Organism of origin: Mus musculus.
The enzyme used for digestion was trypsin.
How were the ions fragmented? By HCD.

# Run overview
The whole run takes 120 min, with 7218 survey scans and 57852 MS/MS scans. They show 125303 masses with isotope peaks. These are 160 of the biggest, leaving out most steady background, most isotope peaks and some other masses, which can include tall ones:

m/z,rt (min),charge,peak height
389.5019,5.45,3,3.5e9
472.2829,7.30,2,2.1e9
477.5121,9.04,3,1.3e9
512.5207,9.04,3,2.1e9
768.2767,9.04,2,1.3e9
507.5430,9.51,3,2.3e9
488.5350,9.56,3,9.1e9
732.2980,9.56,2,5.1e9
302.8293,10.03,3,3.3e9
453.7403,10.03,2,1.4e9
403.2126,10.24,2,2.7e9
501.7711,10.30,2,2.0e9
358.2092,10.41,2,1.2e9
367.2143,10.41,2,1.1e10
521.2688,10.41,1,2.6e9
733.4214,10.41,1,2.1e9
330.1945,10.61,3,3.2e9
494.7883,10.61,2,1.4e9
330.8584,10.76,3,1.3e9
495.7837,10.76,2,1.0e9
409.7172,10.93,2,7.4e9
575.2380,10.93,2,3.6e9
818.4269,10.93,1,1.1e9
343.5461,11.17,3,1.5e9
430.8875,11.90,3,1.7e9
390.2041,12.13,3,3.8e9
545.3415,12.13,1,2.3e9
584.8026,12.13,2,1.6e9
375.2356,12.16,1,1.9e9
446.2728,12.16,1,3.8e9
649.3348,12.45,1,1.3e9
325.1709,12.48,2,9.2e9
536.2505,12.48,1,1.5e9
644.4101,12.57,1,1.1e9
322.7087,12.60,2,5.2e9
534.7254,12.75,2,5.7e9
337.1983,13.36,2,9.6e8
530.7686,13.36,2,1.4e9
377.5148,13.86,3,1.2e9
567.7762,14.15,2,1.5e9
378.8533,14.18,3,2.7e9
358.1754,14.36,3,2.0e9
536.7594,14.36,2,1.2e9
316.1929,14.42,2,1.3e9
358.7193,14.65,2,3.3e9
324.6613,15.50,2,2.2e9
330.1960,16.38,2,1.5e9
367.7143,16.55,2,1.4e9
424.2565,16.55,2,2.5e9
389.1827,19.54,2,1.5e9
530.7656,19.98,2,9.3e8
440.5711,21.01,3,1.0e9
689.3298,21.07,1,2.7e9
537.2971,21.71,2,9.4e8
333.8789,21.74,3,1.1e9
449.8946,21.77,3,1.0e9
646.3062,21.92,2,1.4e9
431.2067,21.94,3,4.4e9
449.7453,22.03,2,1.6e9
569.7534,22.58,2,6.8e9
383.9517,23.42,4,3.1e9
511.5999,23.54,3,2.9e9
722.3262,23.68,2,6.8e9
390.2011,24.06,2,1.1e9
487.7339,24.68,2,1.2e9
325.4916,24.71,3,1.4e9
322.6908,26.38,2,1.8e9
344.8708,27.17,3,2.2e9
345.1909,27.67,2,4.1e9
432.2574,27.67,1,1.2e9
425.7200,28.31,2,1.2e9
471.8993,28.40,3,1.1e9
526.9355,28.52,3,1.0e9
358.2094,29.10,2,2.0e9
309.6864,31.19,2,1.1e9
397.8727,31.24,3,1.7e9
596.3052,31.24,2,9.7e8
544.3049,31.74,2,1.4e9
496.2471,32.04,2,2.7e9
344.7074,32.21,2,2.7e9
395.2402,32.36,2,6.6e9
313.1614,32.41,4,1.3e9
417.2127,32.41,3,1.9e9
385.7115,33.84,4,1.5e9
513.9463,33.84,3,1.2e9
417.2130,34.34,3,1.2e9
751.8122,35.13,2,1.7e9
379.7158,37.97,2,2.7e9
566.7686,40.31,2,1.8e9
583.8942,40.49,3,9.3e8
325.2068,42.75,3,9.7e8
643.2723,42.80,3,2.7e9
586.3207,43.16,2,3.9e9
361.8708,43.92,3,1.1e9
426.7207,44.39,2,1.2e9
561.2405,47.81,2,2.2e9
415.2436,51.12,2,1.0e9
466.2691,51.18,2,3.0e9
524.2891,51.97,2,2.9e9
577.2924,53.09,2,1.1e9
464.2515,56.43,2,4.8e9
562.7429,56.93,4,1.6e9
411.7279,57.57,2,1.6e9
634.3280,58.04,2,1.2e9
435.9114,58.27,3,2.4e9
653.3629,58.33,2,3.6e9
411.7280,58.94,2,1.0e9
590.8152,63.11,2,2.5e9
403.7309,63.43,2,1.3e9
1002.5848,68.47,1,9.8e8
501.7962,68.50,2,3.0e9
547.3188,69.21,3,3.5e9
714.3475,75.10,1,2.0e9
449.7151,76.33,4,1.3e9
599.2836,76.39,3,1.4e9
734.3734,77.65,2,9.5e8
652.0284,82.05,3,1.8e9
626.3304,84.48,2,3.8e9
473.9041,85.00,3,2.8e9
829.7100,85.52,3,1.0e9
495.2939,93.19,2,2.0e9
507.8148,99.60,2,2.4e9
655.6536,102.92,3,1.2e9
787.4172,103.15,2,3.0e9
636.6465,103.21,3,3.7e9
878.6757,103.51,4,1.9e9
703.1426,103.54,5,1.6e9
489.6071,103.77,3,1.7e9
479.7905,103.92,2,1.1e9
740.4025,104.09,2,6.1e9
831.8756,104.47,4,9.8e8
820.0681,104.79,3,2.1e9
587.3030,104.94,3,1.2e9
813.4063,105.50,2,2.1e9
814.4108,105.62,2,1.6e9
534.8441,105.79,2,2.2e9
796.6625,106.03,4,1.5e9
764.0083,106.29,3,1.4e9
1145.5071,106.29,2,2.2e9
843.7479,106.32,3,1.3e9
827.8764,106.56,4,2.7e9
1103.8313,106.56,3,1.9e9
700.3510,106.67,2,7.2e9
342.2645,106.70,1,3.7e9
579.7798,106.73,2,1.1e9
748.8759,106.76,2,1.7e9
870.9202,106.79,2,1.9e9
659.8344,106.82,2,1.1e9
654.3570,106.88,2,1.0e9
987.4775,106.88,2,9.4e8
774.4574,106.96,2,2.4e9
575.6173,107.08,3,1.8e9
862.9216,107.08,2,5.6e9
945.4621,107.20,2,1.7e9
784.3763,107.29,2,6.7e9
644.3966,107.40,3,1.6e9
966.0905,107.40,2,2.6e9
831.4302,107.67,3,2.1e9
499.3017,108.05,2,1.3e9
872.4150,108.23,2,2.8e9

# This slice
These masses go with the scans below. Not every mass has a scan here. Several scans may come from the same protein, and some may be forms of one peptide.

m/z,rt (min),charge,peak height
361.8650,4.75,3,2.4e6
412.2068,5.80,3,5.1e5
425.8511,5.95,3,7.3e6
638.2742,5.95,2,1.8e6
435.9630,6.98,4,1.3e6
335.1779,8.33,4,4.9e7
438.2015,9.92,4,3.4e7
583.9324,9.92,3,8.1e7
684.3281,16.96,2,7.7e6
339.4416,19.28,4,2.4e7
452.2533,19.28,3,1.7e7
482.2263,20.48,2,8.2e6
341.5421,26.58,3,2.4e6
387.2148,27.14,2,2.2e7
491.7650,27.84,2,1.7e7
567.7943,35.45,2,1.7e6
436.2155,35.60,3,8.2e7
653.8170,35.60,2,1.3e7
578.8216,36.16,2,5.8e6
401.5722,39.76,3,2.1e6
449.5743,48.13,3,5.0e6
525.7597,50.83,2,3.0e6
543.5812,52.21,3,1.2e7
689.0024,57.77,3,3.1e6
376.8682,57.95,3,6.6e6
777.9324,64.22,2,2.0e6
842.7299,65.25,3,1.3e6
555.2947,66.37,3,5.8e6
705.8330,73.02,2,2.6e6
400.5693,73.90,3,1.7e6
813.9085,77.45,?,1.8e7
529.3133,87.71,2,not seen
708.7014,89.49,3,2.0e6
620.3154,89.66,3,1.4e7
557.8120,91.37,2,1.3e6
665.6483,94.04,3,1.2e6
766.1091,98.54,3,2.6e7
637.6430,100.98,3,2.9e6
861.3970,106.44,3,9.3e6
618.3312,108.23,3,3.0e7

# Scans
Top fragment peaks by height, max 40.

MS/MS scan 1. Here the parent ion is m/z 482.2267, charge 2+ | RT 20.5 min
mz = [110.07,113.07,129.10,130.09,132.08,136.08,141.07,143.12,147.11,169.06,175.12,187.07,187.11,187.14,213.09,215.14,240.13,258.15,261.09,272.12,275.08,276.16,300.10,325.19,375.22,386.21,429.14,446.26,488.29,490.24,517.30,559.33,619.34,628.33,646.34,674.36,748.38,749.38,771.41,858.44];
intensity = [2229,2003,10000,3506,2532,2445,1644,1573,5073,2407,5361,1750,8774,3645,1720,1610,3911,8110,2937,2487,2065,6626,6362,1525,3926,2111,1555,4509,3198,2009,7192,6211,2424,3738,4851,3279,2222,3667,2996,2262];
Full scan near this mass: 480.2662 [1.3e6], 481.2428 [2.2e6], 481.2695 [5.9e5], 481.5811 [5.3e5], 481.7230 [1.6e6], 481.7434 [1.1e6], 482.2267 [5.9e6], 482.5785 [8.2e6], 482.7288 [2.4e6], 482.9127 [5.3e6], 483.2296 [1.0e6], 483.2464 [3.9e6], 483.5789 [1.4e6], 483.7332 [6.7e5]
Peak labels: y1 = 147.11 | y2 = 276.16 | y3 = 375.22 | y4 = 446.26 | y5 = 517.30 | y6 = 646.34 | b2 = 187.07 | y1-18 = 129.10 | y1-17 = 130.09 | y2-18 = 258.15 | y6-18 = 628.33 | b2-18 = 169.06 | b3-18 = 300.10 | b4-18 = 429.14 | internal ME = 261.09 | internal EAA = 272.12
Peptide: EGMEAAVEK
Confidence: 99%
Close rivals: none close
Probably mixed in: NC[Carbamidomethyl]TIVSPDAGGAKR, charge 3, m/z 482.58; its peaks: y1 = 175.12 | b2 = 275.08 | y5 = 488.29 | y6 = 559.33 | y7 = 674.36 | y8 = 771.41 | y9 = 858.44

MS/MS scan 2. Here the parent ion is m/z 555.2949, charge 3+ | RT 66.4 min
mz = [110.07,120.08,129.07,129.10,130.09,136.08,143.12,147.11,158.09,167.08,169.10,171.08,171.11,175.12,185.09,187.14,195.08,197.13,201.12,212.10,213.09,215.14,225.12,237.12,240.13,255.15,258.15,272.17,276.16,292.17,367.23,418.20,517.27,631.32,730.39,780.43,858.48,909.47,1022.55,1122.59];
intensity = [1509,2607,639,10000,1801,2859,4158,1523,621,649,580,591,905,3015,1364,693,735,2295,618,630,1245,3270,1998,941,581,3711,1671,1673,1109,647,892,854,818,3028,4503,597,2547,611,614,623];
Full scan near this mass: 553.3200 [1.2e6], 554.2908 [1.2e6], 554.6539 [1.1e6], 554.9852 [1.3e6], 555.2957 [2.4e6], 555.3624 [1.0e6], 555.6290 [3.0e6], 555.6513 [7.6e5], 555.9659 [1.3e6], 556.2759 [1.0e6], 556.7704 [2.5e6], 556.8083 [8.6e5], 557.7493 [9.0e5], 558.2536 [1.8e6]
Peak labels: y1 = 175.12 | y3 = 418.20 | y4 = 517.27 | y5 = 631.32 | y6 = 730.39 | y7 = 858.48 | y9 = 1122.59 | y1-17 = 158.09 | b2-18 = 225.12 | a2 = 215.14 | imm(Y) = 136.08
Peptide: ELGIETYKVNVNER
Confidence: 99%
Close rivals: none close

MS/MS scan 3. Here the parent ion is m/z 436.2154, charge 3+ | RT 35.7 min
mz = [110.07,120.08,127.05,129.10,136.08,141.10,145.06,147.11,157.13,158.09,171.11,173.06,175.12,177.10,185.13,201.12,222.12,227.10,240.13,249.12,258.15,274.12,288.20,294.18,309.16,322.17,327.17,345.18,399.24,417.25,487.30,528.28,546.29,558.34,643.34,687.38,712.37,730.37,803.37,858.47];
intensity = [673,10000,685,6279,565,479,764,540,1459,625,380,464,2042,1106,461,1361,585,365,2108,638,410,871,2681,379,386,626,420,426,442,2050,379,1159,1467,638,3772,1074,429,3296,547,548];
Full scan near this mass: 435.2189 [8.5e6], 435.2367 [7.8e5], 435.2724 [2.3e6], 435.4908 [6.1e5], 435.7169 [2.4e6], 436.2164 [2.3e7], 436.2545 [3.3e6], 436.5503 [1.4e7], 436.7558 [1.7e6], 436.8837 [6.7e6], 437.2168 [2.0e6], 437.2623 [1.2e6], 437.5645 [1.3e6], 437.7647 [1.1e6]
Peak labels: y1 = 175.12 | y2 = 288.20 | y3 = 417.25 | y4 = 546.29 | y5 = 643.34 | y5^2+ = 322.17 | y6 = 730.37 | y7 = 858.47 | b2 = 173.06 | y1-17 = 158.09 | y3-18 = 399.24 | y4-18 = 528.28 | y6-18 = 712.37 | a2 = 145.06 | internal PE = 227.10 | internal EK-18 = 240.13 | internal EK = 258.15 | internal EKS-18 = 327.17 | internal EKS = 345.18 | imm(F) = 120.08
Peptide: DGFEKSPEELR
Confidence: 99%
Close rivals: none close

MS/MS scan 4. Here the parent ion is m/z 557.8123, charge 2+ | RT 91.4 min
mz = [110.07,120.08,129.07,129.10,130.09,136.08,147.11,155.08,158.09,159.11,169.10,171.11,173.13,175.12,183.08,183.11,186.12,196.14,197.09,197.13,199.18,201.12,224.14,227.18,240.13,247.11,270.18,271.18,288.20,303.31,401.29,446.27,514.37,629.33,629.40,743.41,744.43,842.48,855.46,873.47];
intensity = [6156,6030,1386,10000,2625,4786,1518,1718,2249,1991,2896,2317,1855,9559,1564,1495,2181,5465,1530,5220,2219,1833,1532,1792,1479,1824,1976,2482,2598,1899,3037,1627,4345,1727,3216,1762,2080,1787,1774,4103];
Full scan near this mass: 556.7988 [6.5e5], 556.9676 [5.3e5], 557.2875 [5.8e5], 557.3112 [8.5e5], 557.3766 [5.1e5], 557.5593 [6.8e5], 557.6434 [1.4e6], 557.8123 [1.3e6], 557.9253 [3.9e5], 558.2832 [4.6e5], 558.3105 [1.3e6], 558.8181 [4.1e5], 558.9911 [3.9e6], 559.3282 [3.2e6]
Peak labels: y1 = 175.12 | y2 = 288.20 | y3 = 401.29 | y4 = 514.37 | y5 = 629.40 | y6 = 744.43 | y7 = 873.47 | y1-17 = 158.09 | y2-17 = 271.18 | y7-18 = 855.46 | b2-18 = 224.14
Peptide: QLEDDLLLR
Confidence: 99%
Close rivals: none close

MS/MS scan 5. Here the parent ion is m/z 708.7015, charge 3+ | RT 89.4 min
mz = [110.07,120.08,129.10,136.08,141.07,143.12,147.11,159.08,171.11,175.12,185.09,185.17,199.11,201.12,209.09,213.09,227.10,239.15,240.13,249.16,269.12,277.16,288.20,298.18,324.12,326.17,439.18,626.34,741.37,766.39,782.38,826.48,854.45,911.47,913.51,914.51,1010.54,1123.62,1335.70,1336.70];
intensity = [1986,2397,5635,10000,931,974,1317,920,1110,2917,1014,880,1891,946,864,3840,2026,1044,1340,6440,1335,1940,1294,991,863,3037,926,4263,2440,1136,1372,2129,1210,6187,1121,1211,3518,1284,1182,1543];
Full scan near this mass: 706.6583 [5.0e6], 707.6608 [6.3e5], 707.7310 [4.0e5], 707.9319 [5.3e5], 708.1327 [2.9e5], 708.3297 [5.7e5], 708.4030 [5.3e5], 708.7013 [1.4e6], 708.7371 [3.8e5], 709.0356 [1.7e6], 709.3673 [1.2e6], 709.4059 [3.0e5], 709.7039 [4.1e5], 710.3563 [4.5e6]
Peak labels: y1 = 175.12 | y2 = 288.20 | y5 = 626.34 | y6 = 741.37 | y7 = 854.45 | y8 = 911.47 | y9 = 1010.54 | y10 = 1123.62 | y12 = 1335.70 | b2 = 277.16 | a2 = 249.16 | internal GT-18 = 141.07 | internal LG-28 = 143.12 | internal GT = 159.08 | internal LG = 171.11 | internal PD-28 = 185.09 | internal PE-28 = 199.11 | internal PE-18 = 209.09 | internal PD = 213.09 | internal PE = 227.10 | internal PDI = 326.17 | internal PEPD = 439.18 | imm(H) = 110.07 | imm(Y) = 136.08 | y12 isotope = 1336.70
Peptide: YLGTQPEPDIVGLDSGH[Carbamidomethyl]IR
Confidence: 70%
Close rivals: none close

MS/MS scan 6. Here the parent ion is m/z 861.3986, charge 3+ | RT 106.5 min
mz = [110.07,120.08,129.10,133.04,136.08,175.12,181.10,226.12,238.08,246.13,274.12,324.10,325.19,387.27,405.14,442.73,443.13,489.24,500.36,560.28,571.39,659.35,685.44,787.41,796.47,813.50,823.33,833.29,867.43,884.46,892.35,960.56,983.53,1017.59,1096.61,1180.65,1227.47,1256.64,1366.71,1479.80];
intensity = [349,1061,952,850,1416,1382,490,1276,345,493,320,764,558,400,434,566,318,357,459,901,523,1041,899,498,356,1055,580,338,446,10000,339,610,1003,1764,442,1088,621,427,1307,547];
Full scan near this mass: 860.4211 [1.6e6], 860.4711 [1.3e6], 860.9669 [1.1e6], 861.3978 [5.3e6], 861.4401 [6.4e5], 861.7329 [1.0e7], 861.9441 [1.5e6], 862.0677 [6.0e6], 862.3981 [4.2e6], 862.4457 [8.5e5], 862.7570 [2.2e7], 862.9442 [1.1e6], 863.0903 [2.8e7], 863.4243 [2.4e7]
Peak labels: y1 = 175.12 | y4 = 489.24 | y5 = 560.28 | y6 = 659.35 | y7 = 787.41 | y8 = 884.46 | y8^2+ = 442.73 | y9 = 983.53 | y10 = 1096.61 | y11 = 1256.64 | b2 = 324.10 | b7 = 823.33 | b11 = 1227.47 | y8-17 = 867.43 | b8-18 = 892.35 | internal PQ = 226.12 | internal C[Carbamidomethyl]L-28 = 246.13 | internal C[Carbamidomethyl]L = 274.12 | internal VPQ = 325.19 | internal SMAD = 405.14 | imm(C(cam)) = 133.04 | imm(Y) = 136.08
Peptide: YC[Carbamidomethyl]VGDEVSMADVC[Carbamidomethyl]LVPQVANAER
Confidence: 99%
Close rivals: none close

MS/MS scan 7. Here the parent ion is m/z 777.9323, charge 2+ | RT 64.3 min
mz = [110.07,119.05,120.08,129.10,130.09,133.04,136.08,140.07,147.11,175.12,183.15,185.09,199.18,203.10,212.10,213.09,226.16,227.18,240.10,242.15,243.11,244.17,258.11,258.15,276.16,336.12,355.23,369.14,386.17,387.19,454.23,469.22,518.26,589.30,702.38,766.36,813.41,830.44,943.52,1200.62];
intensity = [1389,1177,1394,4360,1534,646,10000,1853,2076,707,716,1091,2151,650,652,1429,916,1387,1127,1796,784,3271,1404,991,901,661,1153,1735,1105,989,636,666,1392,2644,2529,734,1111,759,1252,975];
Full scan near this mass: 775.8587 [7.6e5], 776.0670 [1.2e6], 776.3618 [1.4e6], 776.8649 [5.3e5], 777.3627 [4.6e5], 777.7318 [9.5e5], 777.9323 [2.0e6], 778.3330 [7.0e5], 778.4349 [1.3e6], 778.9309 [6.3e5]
Peak labels: y1 = 147.11 | y2 = 276.16 | y4 = 518.26 | y5 = 589.30 | y6 = 702.38 | y7 = 830.44 | y8 = 943.52 | y10 = 1200.62 | b2 = 227.18 | b3 = 355.23 | y1-18 = 129.10 | y1-17 = 130.09 | y2-18 = 258.15 | y3-17 = 387.19 | y7-17 = 813.41 | a2 = 199.18 | internal QEQ = 386.17
Peptide: ILQEQLQLANQEK
Confidence: 99%
Close rivals: none close

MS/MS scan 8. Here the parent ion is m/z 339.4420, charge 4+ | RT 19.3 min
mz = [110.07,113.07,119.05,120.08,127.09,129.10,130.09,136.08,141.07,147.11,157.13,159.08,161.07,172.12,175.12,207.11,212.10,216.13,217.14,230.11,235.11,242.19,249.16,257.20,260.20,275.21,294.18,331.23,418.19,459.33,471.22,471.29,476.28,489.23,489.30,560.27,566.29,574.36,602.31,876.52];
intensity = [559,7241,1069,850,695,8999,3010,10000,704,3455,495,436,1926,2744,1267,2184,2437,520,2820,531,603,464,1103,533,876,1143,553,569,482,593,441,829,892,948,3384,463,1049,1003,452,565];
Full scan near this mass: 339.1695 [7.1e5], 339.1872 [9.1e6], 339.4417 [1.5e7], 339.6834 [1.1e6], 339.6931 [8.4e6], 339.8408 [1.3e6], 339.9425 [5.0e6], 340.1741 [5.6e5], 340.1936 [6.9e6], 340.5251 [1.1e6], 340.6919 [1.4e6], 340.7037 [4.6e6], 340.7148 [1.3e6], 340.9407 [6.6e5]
Peak labels: y1 = 147.11 | y2 = 275.21 | y4 = 459.33 | y5 = 574.36 | y8 = 876.52 | y1-18 = 129.10 | y1-17 = 130.09 | y2-18 = 257.20 | a2 = 217.14 | internal SSKD = 418.19 | imm(Y) = 136.08
Peptide: MIYASSKDAIKK
Confidence: 90%
Close rivals: none close

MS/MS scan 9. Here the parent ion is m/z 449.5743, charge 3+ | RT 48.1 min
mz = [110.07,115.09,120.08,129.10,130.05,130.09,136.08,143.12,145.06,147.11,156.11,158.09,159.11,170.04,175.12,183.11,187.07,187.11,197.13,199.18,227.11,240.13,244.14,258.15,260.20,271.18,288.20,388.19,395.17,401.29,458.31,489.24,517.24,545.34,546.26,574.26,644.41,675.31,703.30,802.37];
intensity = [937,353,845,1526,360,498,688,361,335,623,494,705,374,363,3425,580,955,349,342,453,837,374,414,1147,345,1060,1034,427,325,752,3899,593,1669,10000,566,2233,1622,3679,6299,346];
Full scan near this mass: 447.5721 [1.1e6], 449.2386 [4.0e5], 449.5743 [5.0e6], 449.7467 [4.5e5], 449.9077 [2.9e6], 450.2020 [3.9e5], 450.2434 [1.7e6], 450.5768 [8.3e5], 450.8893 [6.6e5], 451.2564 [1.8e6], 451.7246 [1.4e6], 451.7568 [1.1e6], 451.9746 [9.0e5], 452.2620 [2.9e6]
Peak labels: y1 = 175.12 | y2 = 288.20 | y3 = 401.29 | y4 = 458.31 | y5 = 545.34 | y6 = 644.41 | b2 = 244.14 | b4 = 388.19 | b5 = 517.24 | b6 = 574.26 | b7 = 703.30 | b8 = 802.37 | y1-17 = 158.09 | y2-17 = 271.18 | b2-17 = 227.11 | a5 = 489.24 | a6 = 546.26 | a7 = 675.31 | internal SG = 145.06 | internal VS-28 = 159.11 | internal GE = 187.07 | internal VS = 187.11 | internal SGL-18 = 240.13 | internal SGL = 258.15
Peptide: SRSGEGEVSGLLR
Confidence: 99%
Close rivals: none close

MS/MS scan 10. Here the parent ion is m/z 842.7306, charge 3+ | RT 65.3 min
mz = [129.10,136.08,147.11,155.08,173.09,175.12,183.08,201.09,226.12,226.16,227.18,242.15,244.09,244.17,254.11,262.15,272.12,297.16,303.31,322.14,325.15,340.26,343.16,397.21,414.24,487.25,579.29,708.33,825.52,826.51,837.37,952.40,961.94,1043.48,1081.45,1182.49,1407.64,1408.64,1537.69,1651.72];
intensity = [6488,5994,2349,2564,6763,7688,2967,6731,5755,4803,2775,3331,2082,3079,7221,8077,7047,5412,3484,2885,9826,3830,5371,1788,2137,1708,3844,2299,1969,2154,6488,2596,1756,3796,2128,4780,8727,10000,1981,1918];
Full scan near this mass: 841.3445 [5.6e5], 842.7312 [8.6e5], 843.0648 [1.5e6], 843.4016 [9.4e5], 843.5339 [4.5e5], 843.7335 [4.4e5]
Peak labels: y1 = 175.12 | y4 = 579.29 | y5 = 708.33 | y6 = 837.37 | y7 = 952.40 | y8 = 1081.45 | y9 = 1182.49 | y11 = 1407.64 | b2 = 201.09 | b3 = 272.12 | b4 = 343.16 | b2-18 = 183.08 | b3-18 = 254.11 | b4-18 = 325.15 | a2 = 173.09 | internal PK = 226.16 | internal AAV = 242.15 | internal NE = 244.09 | internal YGT = 322.14 | imm(Y) = 136.08 | y11 isotope = 1408.64
Peptide: EAAAVYGTLNEPKTEDEEFQER
Confidence: 99%
Close rivals: none close

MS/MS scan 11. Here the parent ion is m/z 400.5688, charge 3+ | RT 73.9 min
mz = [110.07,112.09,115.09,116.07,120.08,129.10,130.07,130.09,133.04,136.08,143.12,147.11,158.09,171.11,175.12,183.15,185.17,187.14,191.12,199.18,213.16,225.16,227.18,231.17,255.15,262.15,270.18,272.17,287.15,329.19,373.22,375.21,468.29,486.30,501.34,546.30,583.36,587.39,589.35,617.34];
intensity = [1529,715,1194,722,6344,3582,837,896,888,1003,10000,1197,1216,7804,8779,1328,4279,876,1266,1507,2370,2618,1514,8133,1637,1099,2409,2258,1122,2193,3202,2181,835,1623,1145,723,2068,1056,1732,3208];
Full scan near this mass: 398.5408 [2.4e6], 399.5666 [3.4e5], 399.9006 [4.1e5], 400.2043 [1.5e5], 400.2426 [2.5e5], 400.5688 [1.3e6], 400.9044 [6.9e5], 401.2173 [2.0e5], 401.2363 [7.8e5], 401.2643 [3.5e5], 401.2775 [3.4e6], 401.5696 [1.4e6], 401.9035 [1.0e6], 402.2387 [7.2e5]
Peak labels: y1 = 175.12 | y2 = 272.17 | y3 = 373.22 | y4 = 486.30 | y5 = 583.36 | b3 = 375.21 | b5 = 617.34 | y1-17 = 158.09 | y2-17 = 255.15 | y4-18 = 468.29 | a2 = 191.12 | a5 = 589.35 | internal FRLE = 546.30 | imm(R-17) = 112.09 | imm(F) = 120.08
Peptide: AFRLEPLTPR
Confidence: 99%
Close rivals: none close

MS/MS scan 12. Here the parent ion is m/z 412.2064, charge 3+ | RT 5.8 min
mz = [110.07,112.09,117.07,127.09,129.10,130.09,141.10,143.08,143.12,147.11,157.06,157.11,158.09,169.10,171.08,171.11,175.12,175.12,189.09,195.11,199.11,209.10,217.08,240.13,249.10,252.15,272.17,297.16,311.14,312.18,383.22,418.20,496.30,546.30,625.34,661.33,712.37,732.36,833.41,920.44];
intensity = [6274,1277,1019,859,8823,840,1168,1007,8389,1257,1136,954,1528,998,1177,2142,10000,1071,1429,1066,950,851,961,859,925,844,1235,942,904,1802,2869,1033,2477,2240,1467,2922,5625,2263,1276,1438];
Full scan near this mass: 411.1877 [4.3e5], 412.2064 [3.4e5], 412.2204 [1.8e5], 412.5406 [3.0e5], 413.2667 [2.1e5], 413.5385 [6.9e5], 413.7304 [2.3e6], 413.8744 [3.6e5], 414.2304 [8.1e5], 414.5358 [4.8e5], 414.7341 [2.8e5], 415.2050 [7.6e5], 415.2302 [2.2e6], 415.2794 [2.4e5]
Peak labels: y1 = 175.12 | y3 = 418.20 | y4 = 546.30 | y5 = 661.33 | y6 = 732.36 | y7 = 833.41 | y8 = 920.44 | b2 = 171.11 | y1-18 = 157.11 | y1-17 = 158.09 | b4-18 = 297.16 | a2 = 143.12 | imm(R-17) = 112.09
Peptide: AVGSSTADKNER
Confidence: 99%
Close rivals: none close

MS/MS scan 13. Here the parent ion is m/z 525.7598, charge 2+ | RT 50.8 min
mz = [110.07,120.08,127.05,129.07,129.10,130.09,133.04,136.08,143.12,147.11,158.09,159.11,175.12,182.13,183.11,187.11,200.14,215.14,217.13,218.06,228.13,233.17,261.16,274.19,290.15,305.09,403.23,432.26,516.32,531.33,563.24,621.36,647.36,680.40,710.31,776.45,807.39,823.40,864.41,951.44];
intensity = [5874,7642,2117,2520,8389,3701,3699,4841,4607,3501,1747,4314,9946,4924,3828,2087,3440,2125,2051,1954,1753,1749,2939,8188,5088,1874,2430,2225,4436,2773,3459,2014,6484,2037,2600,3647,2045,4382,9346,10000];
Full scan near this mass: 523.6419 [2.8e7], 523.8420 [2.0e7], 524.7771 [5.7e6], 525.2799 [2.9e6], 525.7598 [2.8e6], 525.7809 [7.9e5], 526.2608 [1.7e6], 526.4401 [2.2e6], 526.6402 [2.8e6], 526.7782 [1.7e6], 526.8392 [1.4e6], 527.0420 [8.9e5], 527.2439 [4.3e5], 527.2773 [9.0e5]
Peak labels: y1 = 175.12 | y2 = 274.19 | y3 = 403.23 | y4 = 516.32 | y5 = 647.36 | y6 = 807.39 | y7 = 864.41 | y8 = 951.44 | b2 = 187.11 | y1-17 = 158.09 | a2 = 159.11 | internal SGC[Carbamidomethyl] = 305.09 | imm(C(cam)) = 133.04
Peptide: VSGC[Carbamidomethyl]MLEVR
Confidence: 99%
Close rivals: none close

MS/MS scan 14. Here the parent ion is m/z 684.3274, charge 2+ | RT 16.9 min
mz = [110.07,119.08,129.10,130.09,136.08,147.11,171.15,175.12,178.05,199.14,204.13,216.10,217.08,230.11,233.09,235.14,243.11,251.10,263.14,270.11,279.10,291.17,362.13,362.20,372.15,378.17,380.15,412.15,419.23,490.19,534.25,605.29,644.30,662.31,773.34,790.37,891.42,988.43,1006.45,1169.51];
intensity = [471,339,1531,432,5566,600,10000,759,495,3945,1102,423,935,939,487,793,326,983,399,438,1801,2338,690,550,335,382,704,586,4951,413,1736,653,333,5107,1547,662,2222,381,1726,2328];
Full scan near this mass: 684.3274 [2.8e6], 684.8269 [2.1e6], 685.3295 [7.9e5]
Peak labels: y1 = 147.11 | y2 = 204.13 | y3 = 291.17 | y5 = 419.23 | y6 = 534.25 | y7 = 605.29 | y8 = 662.31 | y9 = 790.37 | y10 = 891.42 | y12 = 1169.51 | b2 = 199.14 | b3 = 362.20 | b10 = 1006.45 | y1-18 = 129.10 | y1-17 = 130.09 | y8-18 = 644.30 | y9-17 = 773.34 | b10-18 = 988.43 | a2 = 171.15 | internal GAS = 216.10 | internal DT = 217.08 | internal TQ = 230.11 | internal VY-28 = 235.14 | internal YD-28 = 251.10 | internal VY = 263.14 | internal YD = 279.10 | internal YDT-18 = 362.13 | internal QGAD = 372.15 | internal VYD = 378.17 | internal YDT = 380.15 | imm(Y) = 136.08
Peptide: VVYDTQGADGASGK
Confidence: 99%
Close rivals: none close

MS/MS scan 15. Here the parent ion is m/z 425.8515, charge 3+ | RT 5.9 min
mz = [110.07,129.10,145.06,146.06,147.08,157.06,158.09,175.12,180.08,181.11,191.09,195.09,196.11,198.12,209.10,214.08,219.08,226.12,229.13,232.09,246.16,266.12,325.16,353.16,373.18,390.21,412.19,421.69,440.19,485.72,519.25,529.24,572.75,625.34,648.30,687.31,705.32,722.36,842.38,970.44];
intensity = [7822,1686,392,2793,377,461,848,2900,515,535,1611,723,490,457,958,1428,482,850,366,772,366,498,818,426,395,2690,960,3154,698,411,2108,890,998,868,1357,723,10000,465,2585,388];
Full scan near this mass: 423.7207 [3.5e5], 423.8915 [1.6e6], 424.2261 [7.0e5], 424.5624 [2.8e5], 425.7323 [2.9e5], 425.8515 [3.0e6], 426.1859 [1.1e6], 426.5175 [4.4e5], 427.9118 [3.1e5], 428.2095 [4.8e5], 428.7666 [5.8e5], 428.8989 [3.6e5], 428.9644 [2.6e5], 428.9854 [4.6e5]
Peak labels: y1 = 175.12 | y2 = 246.16 | y4 = 390.21 | y5 = 519.25 | y6 = 648.30 | y7 = 705.32 | y8 = 842.38 | y8^2+ = 421.69 | y10 = 970.44 | y10^2+ = 485.72 | y11^2+ = 529.24 | y12^2+ = 572.75 | b2 = 219.08 | y1-17 = 158.09 | y2-17 = 229.13 | y4-17 = 373.18 | y7-18 = 687.31 | a2 = 191.09 | internal SG = 145.06 | internal AH-28 = 181.11 | internal HG = 195.09 | internal AH = 209.10 | internal SSG-18 = 214.08 | internal SSG = 232.09 | internal GAH = 266.12 | internal SGAH = 353.16 | imm(H) = 110.07
Peptide: MSSGAHGEEGSAR
Confidence: 99%
Close rivals: none close

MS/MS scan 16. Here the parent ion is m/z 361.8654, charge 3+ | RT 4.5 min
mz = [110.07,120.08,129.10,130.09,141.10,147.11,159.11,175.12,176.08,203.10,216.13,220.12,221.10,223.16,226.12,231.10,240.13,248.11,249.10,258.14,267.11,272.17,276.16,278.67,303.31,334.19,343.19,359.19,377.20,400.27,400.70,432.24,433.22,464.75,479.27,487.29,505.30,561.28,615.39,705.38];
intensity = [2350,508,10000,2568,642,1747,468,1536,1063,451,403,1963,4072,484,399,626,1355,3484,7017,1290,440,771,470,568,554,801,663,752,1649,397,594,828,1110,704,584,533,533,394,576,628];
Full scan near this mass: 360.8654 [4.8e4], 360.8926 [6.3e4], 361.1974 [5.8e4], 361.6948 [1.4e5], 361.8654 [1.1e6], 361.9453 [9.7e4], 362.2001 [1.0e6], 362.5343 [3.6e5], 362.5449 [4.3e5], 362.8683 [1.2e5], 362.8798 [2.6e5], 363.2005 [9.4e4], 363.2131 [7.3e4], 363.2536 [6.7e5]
Peak labels: y1 = 147.11 | y2 = 276.16 | y3 = 377.20 | y4 = 505.30 | y6 = 705.38 | y1-18 = 129.10 | y1-17 = 130.09 | y2-18 = 258.14 | y3-18 = 359.19 | y4-18 = 487.29 | b2-18 = 248.11 | b2-17 = 249.10 | b4-18 = 432.24 | b4-17 = 433.22 | b5-18 = 561.28 | internal TE-28 = 203.10 | internal TE = 231.10 | imm(H) = 110.07
Peptide: QHIAEKTEK
Confidence: 99%
Close rivals: none close

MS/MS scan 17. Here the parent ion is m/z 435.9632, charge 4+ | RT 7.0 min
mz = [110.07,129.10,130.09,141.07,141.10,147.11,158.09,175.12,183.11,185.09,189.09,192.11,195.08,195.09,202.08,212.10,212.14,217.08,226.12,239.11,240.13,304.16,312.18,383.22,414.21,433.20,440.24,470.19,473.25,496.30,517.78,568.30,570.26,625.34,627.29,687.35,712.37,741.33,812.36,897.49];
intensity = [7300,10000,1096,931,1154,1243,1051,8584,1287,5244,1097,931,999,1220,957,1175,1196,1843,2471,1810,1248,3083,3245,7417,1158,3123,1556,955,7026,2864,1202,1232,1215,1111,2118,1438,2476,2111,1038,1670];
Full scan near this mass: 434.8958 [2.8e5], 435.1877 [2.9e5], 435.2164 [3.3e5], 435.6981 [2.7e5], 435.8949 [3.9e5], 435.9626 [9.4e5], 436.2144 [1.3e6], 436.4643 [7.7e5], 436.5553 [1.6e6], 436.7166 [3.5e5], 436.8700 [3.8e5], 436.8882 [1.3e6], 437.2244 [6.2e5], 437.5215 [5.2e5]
Peak labels: y1 = 175.12 | y2 = 304.16 | y3 = 433.20 | y4 = 570.26 | y5 = 627.29 | y6 = 741.33 | y7 = 812.36 | y1-17 = 158.09 | b2-18 = 226.12 | b4-17 = 470.19 | imm(H) = 110.07
Peptide: KDENKLNSANGHEER
Confidence: 99%
Close rivals: none close

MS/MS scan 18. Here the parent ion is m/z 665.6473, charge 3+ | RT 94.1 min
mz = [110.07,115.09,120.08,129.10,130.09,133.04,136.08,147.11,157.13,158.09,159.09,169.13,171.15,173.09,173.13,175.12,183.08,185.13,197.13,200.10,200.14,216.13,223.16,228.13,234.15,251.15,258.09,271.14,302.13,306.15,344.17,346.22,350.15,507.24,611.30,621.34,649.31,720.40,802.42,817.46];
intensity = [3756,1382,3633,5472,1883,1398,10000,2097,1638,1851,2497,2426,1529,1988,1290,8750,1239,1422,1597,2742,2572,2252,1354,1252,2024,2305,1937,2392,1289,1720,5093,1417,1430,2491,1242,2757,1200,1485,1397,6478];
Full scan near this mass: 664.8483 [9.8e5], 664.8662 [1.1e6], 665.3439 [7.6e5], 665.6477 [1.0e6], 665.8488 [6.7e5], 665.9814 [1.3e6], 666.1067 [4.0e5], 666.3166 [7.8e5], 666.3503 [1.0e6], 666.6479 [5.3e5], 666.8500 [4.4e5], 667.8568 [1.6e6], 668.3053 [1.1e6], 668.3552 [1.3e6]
Peak labels: y1 = 175.12 | y5 = 621.34 | y6 = 720.40 | y7 = 817.46 | b2 = 251.15 | b5 = 611.30 | y1-17 = 158.09 | b3-18 = 346.22 | a2 = 223.16 | internal PV-28 = 169.13 | internal PV = 197.13 | imm(H) = 110.07 | imm(F) = 120.08 | imm(C(cam)) = 133.04 | imm(Y) = 136.08
Peptide: HLLSC[Carbamidomethyl]YDSSDPVFLGER
Confidence: 90%
Close rivals: none close

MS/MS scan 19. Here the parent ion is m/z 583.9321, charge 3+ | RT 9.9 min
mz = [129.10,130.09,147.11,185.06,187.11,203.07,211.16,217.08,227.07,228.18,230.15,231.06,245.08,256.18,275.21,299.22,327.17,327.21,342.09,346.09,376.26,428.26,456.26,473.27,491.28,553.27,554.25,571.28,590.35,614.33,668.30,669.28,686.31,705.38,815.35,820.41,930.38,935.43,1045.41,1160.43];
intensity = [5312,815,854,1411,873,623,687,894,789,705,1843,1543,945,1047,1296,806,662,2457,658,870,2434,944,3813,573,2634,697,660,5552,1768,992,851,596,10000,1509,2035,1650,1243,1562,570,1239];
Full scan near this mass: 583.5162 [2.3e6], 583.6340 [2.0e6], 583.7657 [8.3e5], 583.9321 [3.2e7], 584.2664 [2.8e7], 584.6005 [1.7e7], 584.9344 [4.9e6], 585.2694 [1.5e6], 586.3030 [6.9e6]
Peak labels: y1 = 147.11 | y2 = 275.21 | y3 = 376.26 | y4 = 491.28 | y5 = 590.35 | y6 = 705.38 | y7 = 820.41 | y8 = 935.43 | b2 = 256.18 | b3 = 327.21 | b4 = 456.26 | b5 = 571.28 | b6 = 686.31 | b7 = 815.35 | b8 = 930.38 | b9 = 1045.41 | b10 = 1160.43 | y1-18 = 129.10 | y1-17 = 130.09 | y4-18 = 473.27 | b5-18 = 553.27 | b5-17 = 554.25 | b6-18 = 668.30 | b6-17 = 669.28 | a2 = 228.18 | a3 = 299.22 | a4 = 428.26 | internal DD-28 = 203.07 | internal DT = 217.08 | internal ED-18 = 227.07 | internal TK = 230.15 | internal DD = 231.06 | internal ED = 245.08 | internal DDD = 346.09
Peptide: RVAEDDEDDDVDTKK
Confidence: 99%
Close rivals: none close

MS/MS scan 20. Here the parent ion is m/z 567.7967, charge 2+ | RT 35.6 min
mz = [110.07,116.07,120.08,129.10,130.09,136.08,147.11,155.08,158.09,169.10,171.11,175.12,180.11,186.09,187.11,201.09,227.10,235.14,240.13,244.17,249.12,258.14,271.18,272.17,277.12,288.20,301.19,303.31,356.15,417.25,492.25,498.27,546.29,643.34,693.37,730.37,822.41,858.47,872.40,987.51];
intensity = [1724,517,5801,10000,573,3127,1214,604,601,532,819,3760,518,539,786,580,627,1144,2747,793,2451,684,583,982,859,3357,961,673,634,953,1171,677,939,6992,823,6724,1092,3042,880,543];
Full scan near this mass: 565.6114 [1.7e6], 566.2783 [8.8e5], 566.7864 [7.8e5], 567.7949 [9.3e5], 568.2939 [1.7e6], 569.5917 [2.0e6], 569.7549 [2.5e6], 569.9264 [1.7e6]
Compared with scan 3, the neutral mass is about 172.05 Da lighter. Recurring here: scan 3's y1, y2, y3, y4, y5, y6 and y7.
Peak labels: y1 = 175.12 | y2 = 288.20 | y3 = 417.25 | y4 = 546.29 | y5 = 643.34 | y6 = 730.37 | y7 = 858.47 | y8 = 987.51 | b2 = 277.12 | b4 = 492.25 | y1-17 = 158.09 | y2-17 = 271.18 | a2 = 249.12 | internal PE = 227.10 | internal EK-18 = 240.13 | internal EK = 258.14 | internal PEE = 356.15 | imm(F) = 120.08
Peptide: FEKSPEELR
Confidence: 99%
Close rivals: none close

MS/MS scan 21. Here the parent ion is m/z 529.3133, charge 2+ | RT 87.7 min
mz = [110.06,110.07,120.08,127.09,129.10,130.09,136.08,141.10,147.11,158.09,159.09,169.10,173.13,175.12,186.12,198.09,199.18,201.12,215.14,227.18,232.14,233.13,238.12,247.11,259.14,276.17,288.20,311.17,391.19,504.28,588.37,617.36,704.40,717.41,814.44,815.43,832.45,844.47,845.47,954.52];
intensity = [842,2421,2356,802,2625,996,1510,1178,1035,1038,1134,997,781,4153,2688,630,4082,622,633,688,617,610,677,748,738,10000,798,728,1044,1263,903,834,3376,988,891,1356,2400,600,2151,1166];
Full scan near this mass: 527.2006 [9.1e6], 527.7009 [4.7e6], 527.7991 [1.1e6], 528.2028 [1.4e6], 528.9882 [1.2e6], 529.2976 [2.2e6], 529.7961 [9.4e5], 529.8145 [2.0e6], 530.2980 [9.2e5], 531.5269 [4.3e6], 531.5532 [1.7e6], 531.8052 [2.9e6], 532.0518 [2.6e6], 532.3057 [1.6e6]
Peak labels: no ion series assigned
Peptide: no confident match

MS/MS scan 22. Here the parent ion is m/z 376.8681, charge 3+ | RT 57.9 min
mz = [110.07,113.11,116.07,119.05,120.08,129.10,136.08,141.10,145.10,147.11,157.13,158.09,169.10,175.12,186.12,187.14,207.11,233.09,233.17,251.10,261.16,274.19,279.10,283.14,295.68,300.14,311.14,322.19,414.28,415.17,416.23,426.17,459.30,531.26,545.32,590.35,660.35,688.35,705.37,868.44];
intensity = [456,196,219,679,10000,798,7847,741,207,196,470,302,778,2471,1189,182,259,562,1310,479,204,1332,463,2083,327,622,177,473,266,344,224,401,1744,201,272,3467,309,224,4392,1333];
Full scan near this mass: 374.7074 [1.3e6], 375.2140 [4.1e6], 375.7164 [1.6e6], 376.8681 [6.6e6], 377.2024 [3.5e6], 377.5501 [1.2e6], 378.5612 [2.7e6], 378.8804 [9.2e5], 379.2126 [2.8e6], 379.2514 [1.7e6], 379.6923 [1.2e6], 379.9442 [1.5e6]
Peak labels: y1 = 175.12 | y2 = 274.19 | y3 = 459.30 | y4 = 590.35 | y4^2+ = 295.68 | y5 = 705.37 | y6 = 868.44 | b2 = 261.16 | y1-17 = 158.09 | y5-17 = 688.35 | a2 = 233.17 | internal YD-28 = 251.10 | internal YD = 279.10 | internal FY-28 = 283.14 | internal FY = 311.14 | internal MK[Carbamidomethyl]V = 416.23 | internal FYD = 426.17 | internal DMK[Carbamidomethyl]V = 531.26 | imm(F) = 120.08 | imm(Y) = 136.08
Peptide: IFYDMK[Carbamidomethyl]VR
Confidence: 75%
Close rivals: none close

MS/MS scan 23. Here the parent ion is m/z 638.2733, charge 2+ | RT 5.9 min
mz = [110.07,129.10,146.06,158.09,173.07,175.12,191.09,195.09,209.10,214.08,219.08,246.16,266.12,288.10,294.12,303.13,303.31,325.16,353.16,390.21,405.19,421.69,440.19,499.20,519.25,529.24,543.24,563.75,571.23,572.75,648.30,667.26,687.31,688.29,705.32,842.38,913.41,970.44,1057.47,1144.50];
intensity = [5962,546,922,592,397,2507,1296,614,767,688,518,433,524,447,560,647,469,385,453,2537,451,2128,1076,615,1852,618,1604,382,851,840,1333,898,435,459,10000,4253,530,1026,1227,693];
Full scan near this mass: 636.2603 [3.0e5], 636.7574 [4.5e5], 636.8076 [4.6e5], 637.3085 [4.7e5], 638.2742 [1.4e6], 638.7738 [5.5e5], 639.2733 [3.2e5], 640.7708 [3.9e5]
Same neutral mass as scan 15, at another charge and at about the same time. Recurring here: scan 15's y5, y6, y7, y8, y8^2+, y10, y11^2+ and y12^2+.
Peak labels: y1 = 175.12 | y2 = 246.16 | y4 = 390.21 | y5 = 519.25 | y6 = 648.30 | y7 = 705.32 | y8 = 842.38 | y8^2+ = 421.69 | y9 = 913.41 | y10 = 970.44 | y11 = 1057.47 | y11^2+ = 529.24 | y12 = 1144.50 | y12^2+ = 572.75 | b2 = 219.08 | b6 = 571.23 | y1-17 = 158.09 | y7-18 = 687.31 | y7-17 = 688.29 | y12-18^2+ = 563.75 | b3-18 = 288.10 | a2 = 191.09 | a6 = 543.24 | internal HG = 195.09 | internal AH = 209.10 | internal GAH = 266.12 | internal SSGA = 303.13 | internal SGAH = 353.16 | imm(H) = 110.07
Peptide: MSSGAHGEEGSAR
Confidence: 99%
Close rivals: none close

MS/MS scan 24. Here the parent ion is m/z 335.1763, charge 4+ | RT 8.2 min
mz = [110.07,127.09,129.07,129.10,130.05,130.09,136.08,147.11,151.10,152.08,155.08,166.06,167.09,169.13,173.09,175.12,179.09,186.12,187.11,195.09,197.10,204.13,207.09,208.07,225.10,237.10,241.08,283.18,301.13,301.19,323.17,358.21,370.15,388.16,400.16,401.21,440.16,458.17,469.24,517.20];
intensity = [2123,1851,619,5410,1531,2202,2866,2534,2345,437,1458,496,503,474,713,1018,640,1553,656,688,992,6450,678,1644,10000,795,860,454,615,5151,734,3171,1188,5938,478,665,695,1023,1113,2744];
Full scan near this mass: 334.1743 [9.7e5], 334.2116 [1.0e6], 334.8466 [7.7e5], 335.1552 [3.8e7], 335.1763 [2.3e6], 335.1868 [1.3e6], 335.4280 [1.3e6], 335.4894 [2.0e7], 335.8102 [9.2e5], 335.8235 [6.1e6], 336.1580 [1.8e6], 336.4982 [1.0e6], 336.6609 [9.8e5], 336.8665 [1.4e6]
Peak labels: y1 = 175.12 | y3 = 401.21 | b9^2+ = 469.24 | imm(H) = 110.07
Peptide: TGTPVSHKEPER
Confidence: 60%
Close rivals: none close
Probably mixed in: SHYEEGPGK, charge 3, m/z 335.16; its peaks: y1 = 147.11 | y2 = 204.13 | b2 = 225.10 | y3 = 301.19 | y4 = 358.21 | b3 = 388.16 | b4 = 517.20

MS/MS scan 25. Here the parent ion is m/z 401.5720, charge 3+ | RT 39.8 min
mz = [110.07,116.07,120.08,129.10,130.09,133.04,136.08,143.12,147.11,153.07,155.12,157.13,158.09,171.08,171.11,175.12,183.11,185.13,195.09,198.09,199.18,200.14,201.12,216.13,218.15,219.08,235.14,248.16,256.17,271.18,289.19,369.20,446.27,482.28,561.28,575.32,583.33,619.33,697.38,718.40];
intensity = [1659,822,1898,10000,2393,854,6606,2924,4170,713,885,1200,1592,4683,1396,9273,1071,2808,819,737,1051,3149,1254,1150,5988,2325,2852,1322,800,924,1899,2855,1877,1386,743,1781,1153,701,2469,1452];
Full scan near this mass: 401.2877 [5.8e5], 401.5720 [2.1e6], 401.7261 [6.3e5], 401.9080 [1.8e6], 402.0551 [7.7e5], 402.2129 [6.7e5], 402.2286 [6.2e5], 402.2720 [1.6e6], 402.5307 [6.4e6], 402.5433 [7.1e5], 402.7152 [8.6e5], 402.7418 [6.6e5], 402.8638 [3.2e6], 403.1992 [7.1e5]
Peak labels: y1 = 147.11 | y2 = 248.16 | y5 = 619.33 | y6 = 718.40 | b2 = 171.11 | y1-18 = 129.10 | y1-17 = 130.09 | y2-17^2+ = 116.07 | a2 = 143.12
Peptide: VAVSKVEELTK
Confidence: 99%
Close rivals: none close
Probably mixed in: DMYVNTIGHR, charge 3, m/z 402.53; its peaks: y1 = 175.12 | y3 = 369.20 | y4 = 482.28 | y5 = 583.33 | y6 = 697.38

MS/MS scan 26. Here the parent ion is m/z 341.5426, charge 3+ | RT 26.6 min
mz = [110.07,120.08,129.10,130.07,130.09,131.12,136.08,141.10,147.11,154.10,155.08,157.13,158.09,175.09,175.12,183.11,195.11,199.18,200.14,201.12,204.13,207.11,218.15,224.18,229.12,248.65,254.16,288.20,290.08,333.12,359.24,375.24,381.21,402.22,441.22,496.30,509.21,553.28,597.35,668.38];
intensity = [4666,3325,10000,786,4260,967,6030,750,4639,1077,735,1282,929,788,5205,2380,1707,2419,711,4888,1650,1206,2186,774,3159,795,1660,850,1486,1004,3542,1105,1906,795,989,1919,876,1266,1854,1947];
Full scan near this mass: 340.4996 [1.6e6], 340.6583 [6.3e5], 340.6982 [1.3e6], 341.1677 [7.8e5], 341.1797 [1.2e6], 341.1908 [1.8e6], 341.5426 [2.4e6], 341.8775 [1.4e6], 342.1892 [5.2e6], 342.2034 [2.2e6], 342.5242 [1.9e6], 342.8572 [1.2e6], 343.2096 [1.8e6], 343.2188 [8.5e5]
Peak labels: y1 = 175.12 | y2 = 288.20 | y3 = 359.24 | y4 = 496.30 | y4^2+ = 248.65 | y5 = 597.35 | y6 = 668.38 | y1-17 = 158.09 | a2 = 199.18 | imm(H) = 110.07
Peptide: LLQATHAIR
Confidence: 99%
Close rivals: none close

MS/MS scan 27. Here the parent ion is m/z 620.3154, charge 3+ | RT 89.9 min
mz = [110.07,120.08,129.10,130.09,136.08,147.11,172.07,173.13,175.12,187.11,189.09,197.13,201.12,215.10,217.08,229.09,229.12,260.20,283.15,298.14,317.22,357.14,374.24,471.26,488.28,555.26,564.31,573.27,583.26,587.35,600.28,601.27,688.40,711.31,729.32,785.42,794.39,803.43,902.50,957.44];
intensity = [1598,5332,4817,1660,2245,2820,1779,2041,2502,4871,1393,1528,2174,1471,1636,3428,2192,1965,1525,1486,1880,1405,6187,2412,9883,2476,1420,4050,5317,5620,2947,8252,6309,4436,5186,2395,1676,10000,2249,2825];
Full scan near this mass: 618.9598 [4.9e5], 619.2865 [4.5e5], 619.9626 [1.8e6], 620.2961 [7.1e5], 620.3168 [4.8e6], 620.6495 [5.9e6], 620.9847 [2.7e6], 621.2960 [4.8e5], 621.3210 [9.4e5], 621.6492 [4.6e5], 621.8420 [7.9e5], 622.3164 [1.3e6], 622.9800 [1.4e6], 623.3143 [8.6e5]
Peak labels: y1 = 147.11 | y2 = 260.20 | y3 = 317.22 | y4 = 374.24 | y5 = 488.28 | y6 = 587.35 | y7 = 688.40 | y8 = 803.43 | y9 = 902.50 | b9 = 957.44 | y1-18 = 129.10 | y1-17 = 130.09 | y5-17 = 471.26 | y8-18 = 785.42 | internal NG = 172.07 | internal TV-28 = 173.13 | internal VD-28 = 187.11 | internal DT-28 = 189.09 | internal TV = 201.12 | internal VD = 215.10 | internal DT = 217.08 | internal NGG = 229.09
Peptide: EGS[Dehydrated]VM[Oxidation]LQVDVDTVNGGLK
Confidence: 35%
Close rivals: EGSVM[Oxidation]LQVD[Dehydrated]VDTVNGGLK (25%); E[Dehydrated]GSVM[Oxidation]LQVDVDTVNGGLK (20%)
Localization is not certain.

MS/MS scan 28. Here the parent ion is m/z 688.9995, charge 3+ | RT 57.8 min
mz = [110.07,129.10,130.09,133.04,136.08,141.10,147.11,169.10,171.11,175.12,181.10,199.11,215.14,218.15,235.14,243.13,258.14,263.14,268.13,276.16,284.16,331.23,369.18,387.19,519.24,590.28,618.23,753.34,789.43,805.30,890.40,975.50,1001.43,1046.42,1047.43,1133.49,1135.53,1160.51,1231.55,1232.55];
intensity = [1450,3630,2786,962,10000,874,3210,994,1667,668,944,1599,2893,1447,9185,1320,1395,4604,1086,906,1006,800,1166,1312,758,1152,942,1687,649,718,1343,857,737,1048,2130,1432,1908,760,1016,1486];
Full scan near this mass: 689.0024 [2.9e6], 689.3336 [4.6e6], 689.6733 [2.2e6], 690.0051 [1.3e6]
Peak labels: y1 = 147.11 | y2 = 276.16 | y4 = 519.24 | y5 = 590.28 | y6 = 753.34 | y7 = 890.40 | y9 = 1133.49 | y10 = 1232.55 | b2 = 263.14 | y1-18 = 129.10 | y1-17 = 130.09 | y2-18 = 258.14 | y3-18 = 387.19 | y8-17 = 1001.43 | a2 = 235.14 | internal AP-28 = 141.10 | internal AP = 169.10 | internal PT-28 = 171.11 | internal PT-18 = 181.10 | internal PT = 199.11 | internal TL = 215.14 | imm(H) = 110.07 | imm(Y) = 136.08
Peptide: VYAPTSTLVDQHYANEEK
Confidence: 90%
Close rivals: none close

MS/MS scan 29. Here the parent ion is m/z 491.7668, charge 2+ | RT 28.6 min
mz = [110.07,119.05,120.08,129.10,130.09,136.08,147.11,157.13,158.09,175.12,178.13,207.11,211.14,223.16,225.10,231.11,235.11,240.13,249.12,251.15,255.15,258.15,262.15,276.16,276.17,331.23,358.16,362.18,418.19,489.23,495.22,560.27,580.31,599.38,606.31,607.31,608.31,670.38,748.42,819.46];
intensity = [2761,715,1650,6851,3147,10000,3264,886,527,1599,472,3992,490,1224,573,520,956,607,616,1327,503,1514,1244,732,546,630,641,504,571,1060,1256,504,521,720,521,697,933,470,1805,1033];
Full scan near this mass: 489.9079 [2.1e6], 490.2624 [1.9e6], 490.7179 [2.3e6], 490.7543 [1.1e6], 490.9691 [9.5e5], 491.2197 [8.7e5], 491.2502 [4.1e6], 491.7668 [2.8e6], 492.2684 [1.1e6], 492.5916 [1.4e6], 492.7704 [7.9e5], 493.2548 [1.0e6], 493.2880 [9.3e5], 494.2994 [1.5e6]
Peak labels: y1 = 147.11 | y2 = 276.16 | b2 = 251.15 | b4 = 495.22 | b5 = 608.31 | y1-18 = 129.10 | y1-17 = 130.09 | y2-18 = 258.15 | b3-18 = 362.18 | a2 = 223.16 | a5 = 580.31 | internal LED = 358.16 | imm(H) = 110.07
Peptide: HLEDIVEK
Confidence: 90%
Close rivals: none close

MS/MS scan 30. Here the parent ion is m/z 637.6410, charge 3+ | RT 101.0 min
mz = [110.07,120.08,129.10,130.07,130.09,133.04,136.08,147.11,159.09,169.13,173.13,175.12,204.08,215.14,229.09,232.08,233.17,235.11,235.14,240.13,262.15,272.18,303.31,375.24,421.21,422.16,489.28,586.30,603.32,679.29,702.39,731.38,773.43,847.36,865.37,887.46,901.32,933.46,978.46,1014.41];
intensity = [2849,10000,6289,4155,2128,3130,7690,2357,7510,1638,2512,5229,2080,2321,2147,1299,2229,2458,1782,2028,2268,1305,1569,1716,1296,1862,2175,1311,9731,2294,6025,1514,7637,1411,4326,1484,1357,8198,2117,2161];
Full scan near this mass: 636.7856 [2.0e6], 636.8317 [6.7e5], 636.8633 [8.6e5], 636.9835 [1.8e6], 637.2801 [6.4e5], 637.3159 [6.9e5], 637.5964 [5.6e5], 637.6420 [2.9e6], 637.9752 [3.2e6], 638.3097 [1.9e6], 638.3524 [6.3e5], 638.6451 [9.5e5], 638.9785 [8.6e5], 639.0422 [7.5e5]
Peak labels: y1 = 175.12 | y2 = 262.15 | y3 = 375.24 | y4 = 489.28 | y5 = 603.32 | y6 = 702.39 | y7 = 773.43 | y8 = 933.46 | b3 = 421.21 | b5 = 679.29 | b6 = 865.37 | b7 = 978.46 | y5-17 = 586.30 | b2-18 = 240.13 | b6-18 = 847.36 | internal C[Carbamidomethyl]A-28 = 204.08 | internal NN = 229.09 | internal C[Carbamidomethyl]A = 232.08 | internal EYE = 422.16 | imm(C(cam)) = 133.04 | imm(Y) = 136.08 | imm(W) = 159.09
Peptide: KEYEEWIC[Carbamidomethyl]AVNNISR
Confidence: 99%
Close rivals: none close

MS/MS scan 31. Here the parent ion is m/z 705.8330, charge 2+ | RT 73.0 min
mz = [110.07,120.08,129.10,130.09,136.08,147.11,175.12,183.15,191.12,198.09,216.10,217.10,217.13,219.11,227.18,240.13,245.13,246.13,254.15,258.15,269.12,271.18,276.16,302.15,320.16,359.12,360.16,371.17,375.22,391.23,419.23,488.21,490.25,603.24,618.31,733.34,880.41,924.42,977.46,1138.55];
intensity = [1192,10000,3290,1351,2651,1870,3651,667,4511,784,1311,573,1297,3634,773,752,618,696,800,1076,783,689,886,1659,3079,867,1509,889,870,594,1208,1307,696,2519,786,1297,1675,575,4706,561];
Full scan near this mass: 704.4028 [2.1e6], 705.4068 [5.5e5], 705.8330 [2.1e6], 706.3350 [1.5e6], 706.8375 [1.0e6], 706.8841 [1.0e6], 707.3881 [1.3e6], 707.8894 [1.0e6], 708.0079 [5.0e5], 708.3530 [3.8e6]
Peak labels: y1 = 147.11 | y2 = 276.16 | y3 = 375.22 | y4 = 490.25 | y5 = 618.31 | y6 = 733.34 | y7 = 880.41 | y8 = 977.46 | b2 = 219.11 | b3 = 320.16 | y1-18 = 129.10 | y1-17 = 130.09 | y2-18 = 258.15 | b3-18 = 302.15 | a2 = 191.12 | internal TN-18 = 198.09 | internal TN = 216.10 | internal PF-28 = 217.13 | internal PF = 245.13 | internal DQD = 359.12 | internal PFD = 360.16 | internal PFDQ = 488.21 | internal PFDQD = 603.24 | imm(F) = 120.08
Peptide: FATNPFDQDVEK
Confidence: 99%
Close rivals: none close

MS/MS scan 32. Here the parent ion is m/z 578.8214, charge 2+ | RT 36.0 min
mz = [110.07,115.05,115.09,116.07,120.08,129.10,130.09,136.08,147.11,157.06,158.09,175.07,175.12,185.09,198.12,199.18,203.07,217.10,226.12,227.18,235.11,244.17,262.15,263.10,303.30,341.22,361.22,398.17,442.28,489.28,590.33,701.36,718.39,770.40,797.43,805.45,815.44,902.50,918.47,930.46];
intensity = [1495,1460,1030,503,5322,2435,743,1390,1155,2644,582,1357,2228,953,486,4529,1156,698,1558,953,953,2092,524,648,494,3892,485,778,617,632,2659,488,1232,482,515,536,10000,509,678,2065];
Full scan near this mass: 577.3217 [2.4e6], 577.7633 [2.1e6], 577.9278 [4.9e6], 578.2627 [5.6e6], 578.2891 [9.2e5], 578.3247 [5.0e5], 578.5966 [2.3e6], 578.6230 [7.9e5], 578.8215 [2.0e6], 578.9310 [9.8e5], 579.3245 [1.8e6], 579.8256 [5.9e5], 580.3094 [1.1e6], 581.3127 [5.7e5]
Peak labels: y1 = 175.12 | y2 = 262.15 | y3 = 361.22 | y4 = 489.28 | y5 = 590.33 | y6 = 718.39 | y7 = 815.44 | y8 = 930.46 | b2 = 227.18 | y1-17 = 158.09 | y6-17 = 701.36 | y7-18 = 797.43 | a2 = 199.18 | internal PQ-28 = 198.12 | internal PQ = 226.12
Peptide: LIDPQTQVSR
Confidence: 99%
Close rivals: none close

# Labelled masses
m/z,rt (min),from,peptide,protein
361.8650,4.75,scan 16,QHIAEKTEK,Niban2
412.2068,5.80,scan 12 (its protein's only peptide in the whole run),AVGSSTADKNER,Sirt1 (rests on one peptide)
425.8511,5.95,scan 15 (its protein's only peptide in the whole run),MSSGAHGEEGSAR,Cox6a1 (rests on one peptide)
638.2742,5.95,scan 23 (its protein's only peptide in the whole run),MSSGAHGEEGSAR,Cox6a1 (rests on one peptide)
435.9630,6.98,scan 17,KDENKLNSANGHEER,Rbm39
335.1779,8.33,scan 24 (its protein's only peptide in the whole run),TGTPVSHKEPER (uncertain),"Gm11992, if the peptide is right (rests on one peptide)"
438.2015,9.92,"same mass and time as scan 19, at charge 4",RVAEDDEDDDVDTKK,Ptma
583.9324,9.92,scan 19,RVAEDDEDDDVDTKK,Ptma
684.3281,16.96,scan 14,VVYDTQGADGASGK,Rab27b
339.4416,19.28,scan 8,MIYASSKDAIKK,Dstn (or a close relative)
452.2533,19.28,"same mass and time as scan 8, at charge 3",MIYASSKDAIKK,Dstn (or a close relative)
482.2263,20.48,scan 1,EGMEAAVEK,Xrn2
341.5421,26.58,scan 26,LLQATHAIR,Dglucy
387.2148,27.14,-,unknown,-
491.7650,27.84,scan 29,HLEDIVEK,Rrbp1
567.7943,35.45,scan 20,FEKSPEELR,Tst
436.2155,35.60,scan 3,DGFEKSPEELR,Tst
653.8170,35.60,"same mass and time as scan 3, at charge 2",DGFEKSPEELR,Tst
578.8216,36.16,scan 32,LIDPQTQVSR,Appl2
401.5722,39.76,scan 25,VAVSKVEELTK,Sclt1
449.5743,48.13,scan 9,SRSGEGEVSGLLR,Trim28
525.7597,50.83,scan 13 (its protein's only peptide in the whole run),VSGC[Carbamidomethyl]MLEVR,Lage3 (rests on one peptide)
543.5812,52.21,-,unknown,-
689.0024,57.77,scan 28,VYAPTSTLVDQHYANEEK,Dsg2
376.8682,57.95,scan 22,IFYDMK[Carbamidomethyl]VR (uncertain),"Dstn, if the peptide is right"
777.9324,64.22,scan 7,ILQEQLQLANQEK,Sclt1
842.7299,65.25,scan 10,EAAAVYGTLNEPKTEDEEFQER,Ect2l
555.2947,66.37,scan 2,ELGIETYKVNVNER,Maoa
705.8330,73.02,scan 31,FATNPFDQDVEK,Stam
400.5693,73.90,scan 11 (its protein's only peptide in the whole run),AFRLEPLTPR,Sphk2 (rests on one peptide)
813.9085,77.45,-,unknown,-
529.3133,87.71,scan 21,unknown,-
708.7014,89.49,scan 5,YLGTQPEPDIVGLDSGH[Carbamidomethyl]IR (uncertain),"Tst, if the peptide is right"
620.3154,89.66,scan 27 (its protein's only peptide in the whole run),EGS[Dehydrated]VM[Oxidation]LQVDVDTVNGGLK (site uncertain),Selenbp2 (rests on one peptide)
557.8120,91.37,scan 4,QLEDDLLLR,Dnah11
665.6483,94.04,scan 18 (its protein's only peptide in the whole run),HLLSC[Carbamidomethyl]YDSSDPVFLGER,B3glct (rests on one peptide)
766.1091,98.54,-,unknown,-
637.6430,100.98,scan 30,KEYEEWIC[Carbamidomethyl]AVNNISR,Appl2
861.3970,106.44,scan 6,YC[Carbamidomethyl]VGDEVSMADVC[Carbamidomethyl]LVPQVANAER,Gstz1
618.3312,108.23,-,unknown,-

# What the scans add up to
- Scans 3 and 20: 2 peptides of Thiosulfate sulfurtransferase (Tst, P52196). These scans cover residues 220-230 of its 297 residues. Scan 5 may belong here too.
- Scans 7 and 25: 2 peptides of Sodium channel and clathrin linker 1 (Sclt1, G5E861). These scans cover residues 132-144 and 237-247 of its 688 residues.
- Scans 30 and 32: 2 peptides of DCC-interacting protein 13-beta (Appl2, Q8K3G9). These scans cover residues 361-375 and 544-553 of its 662 residues.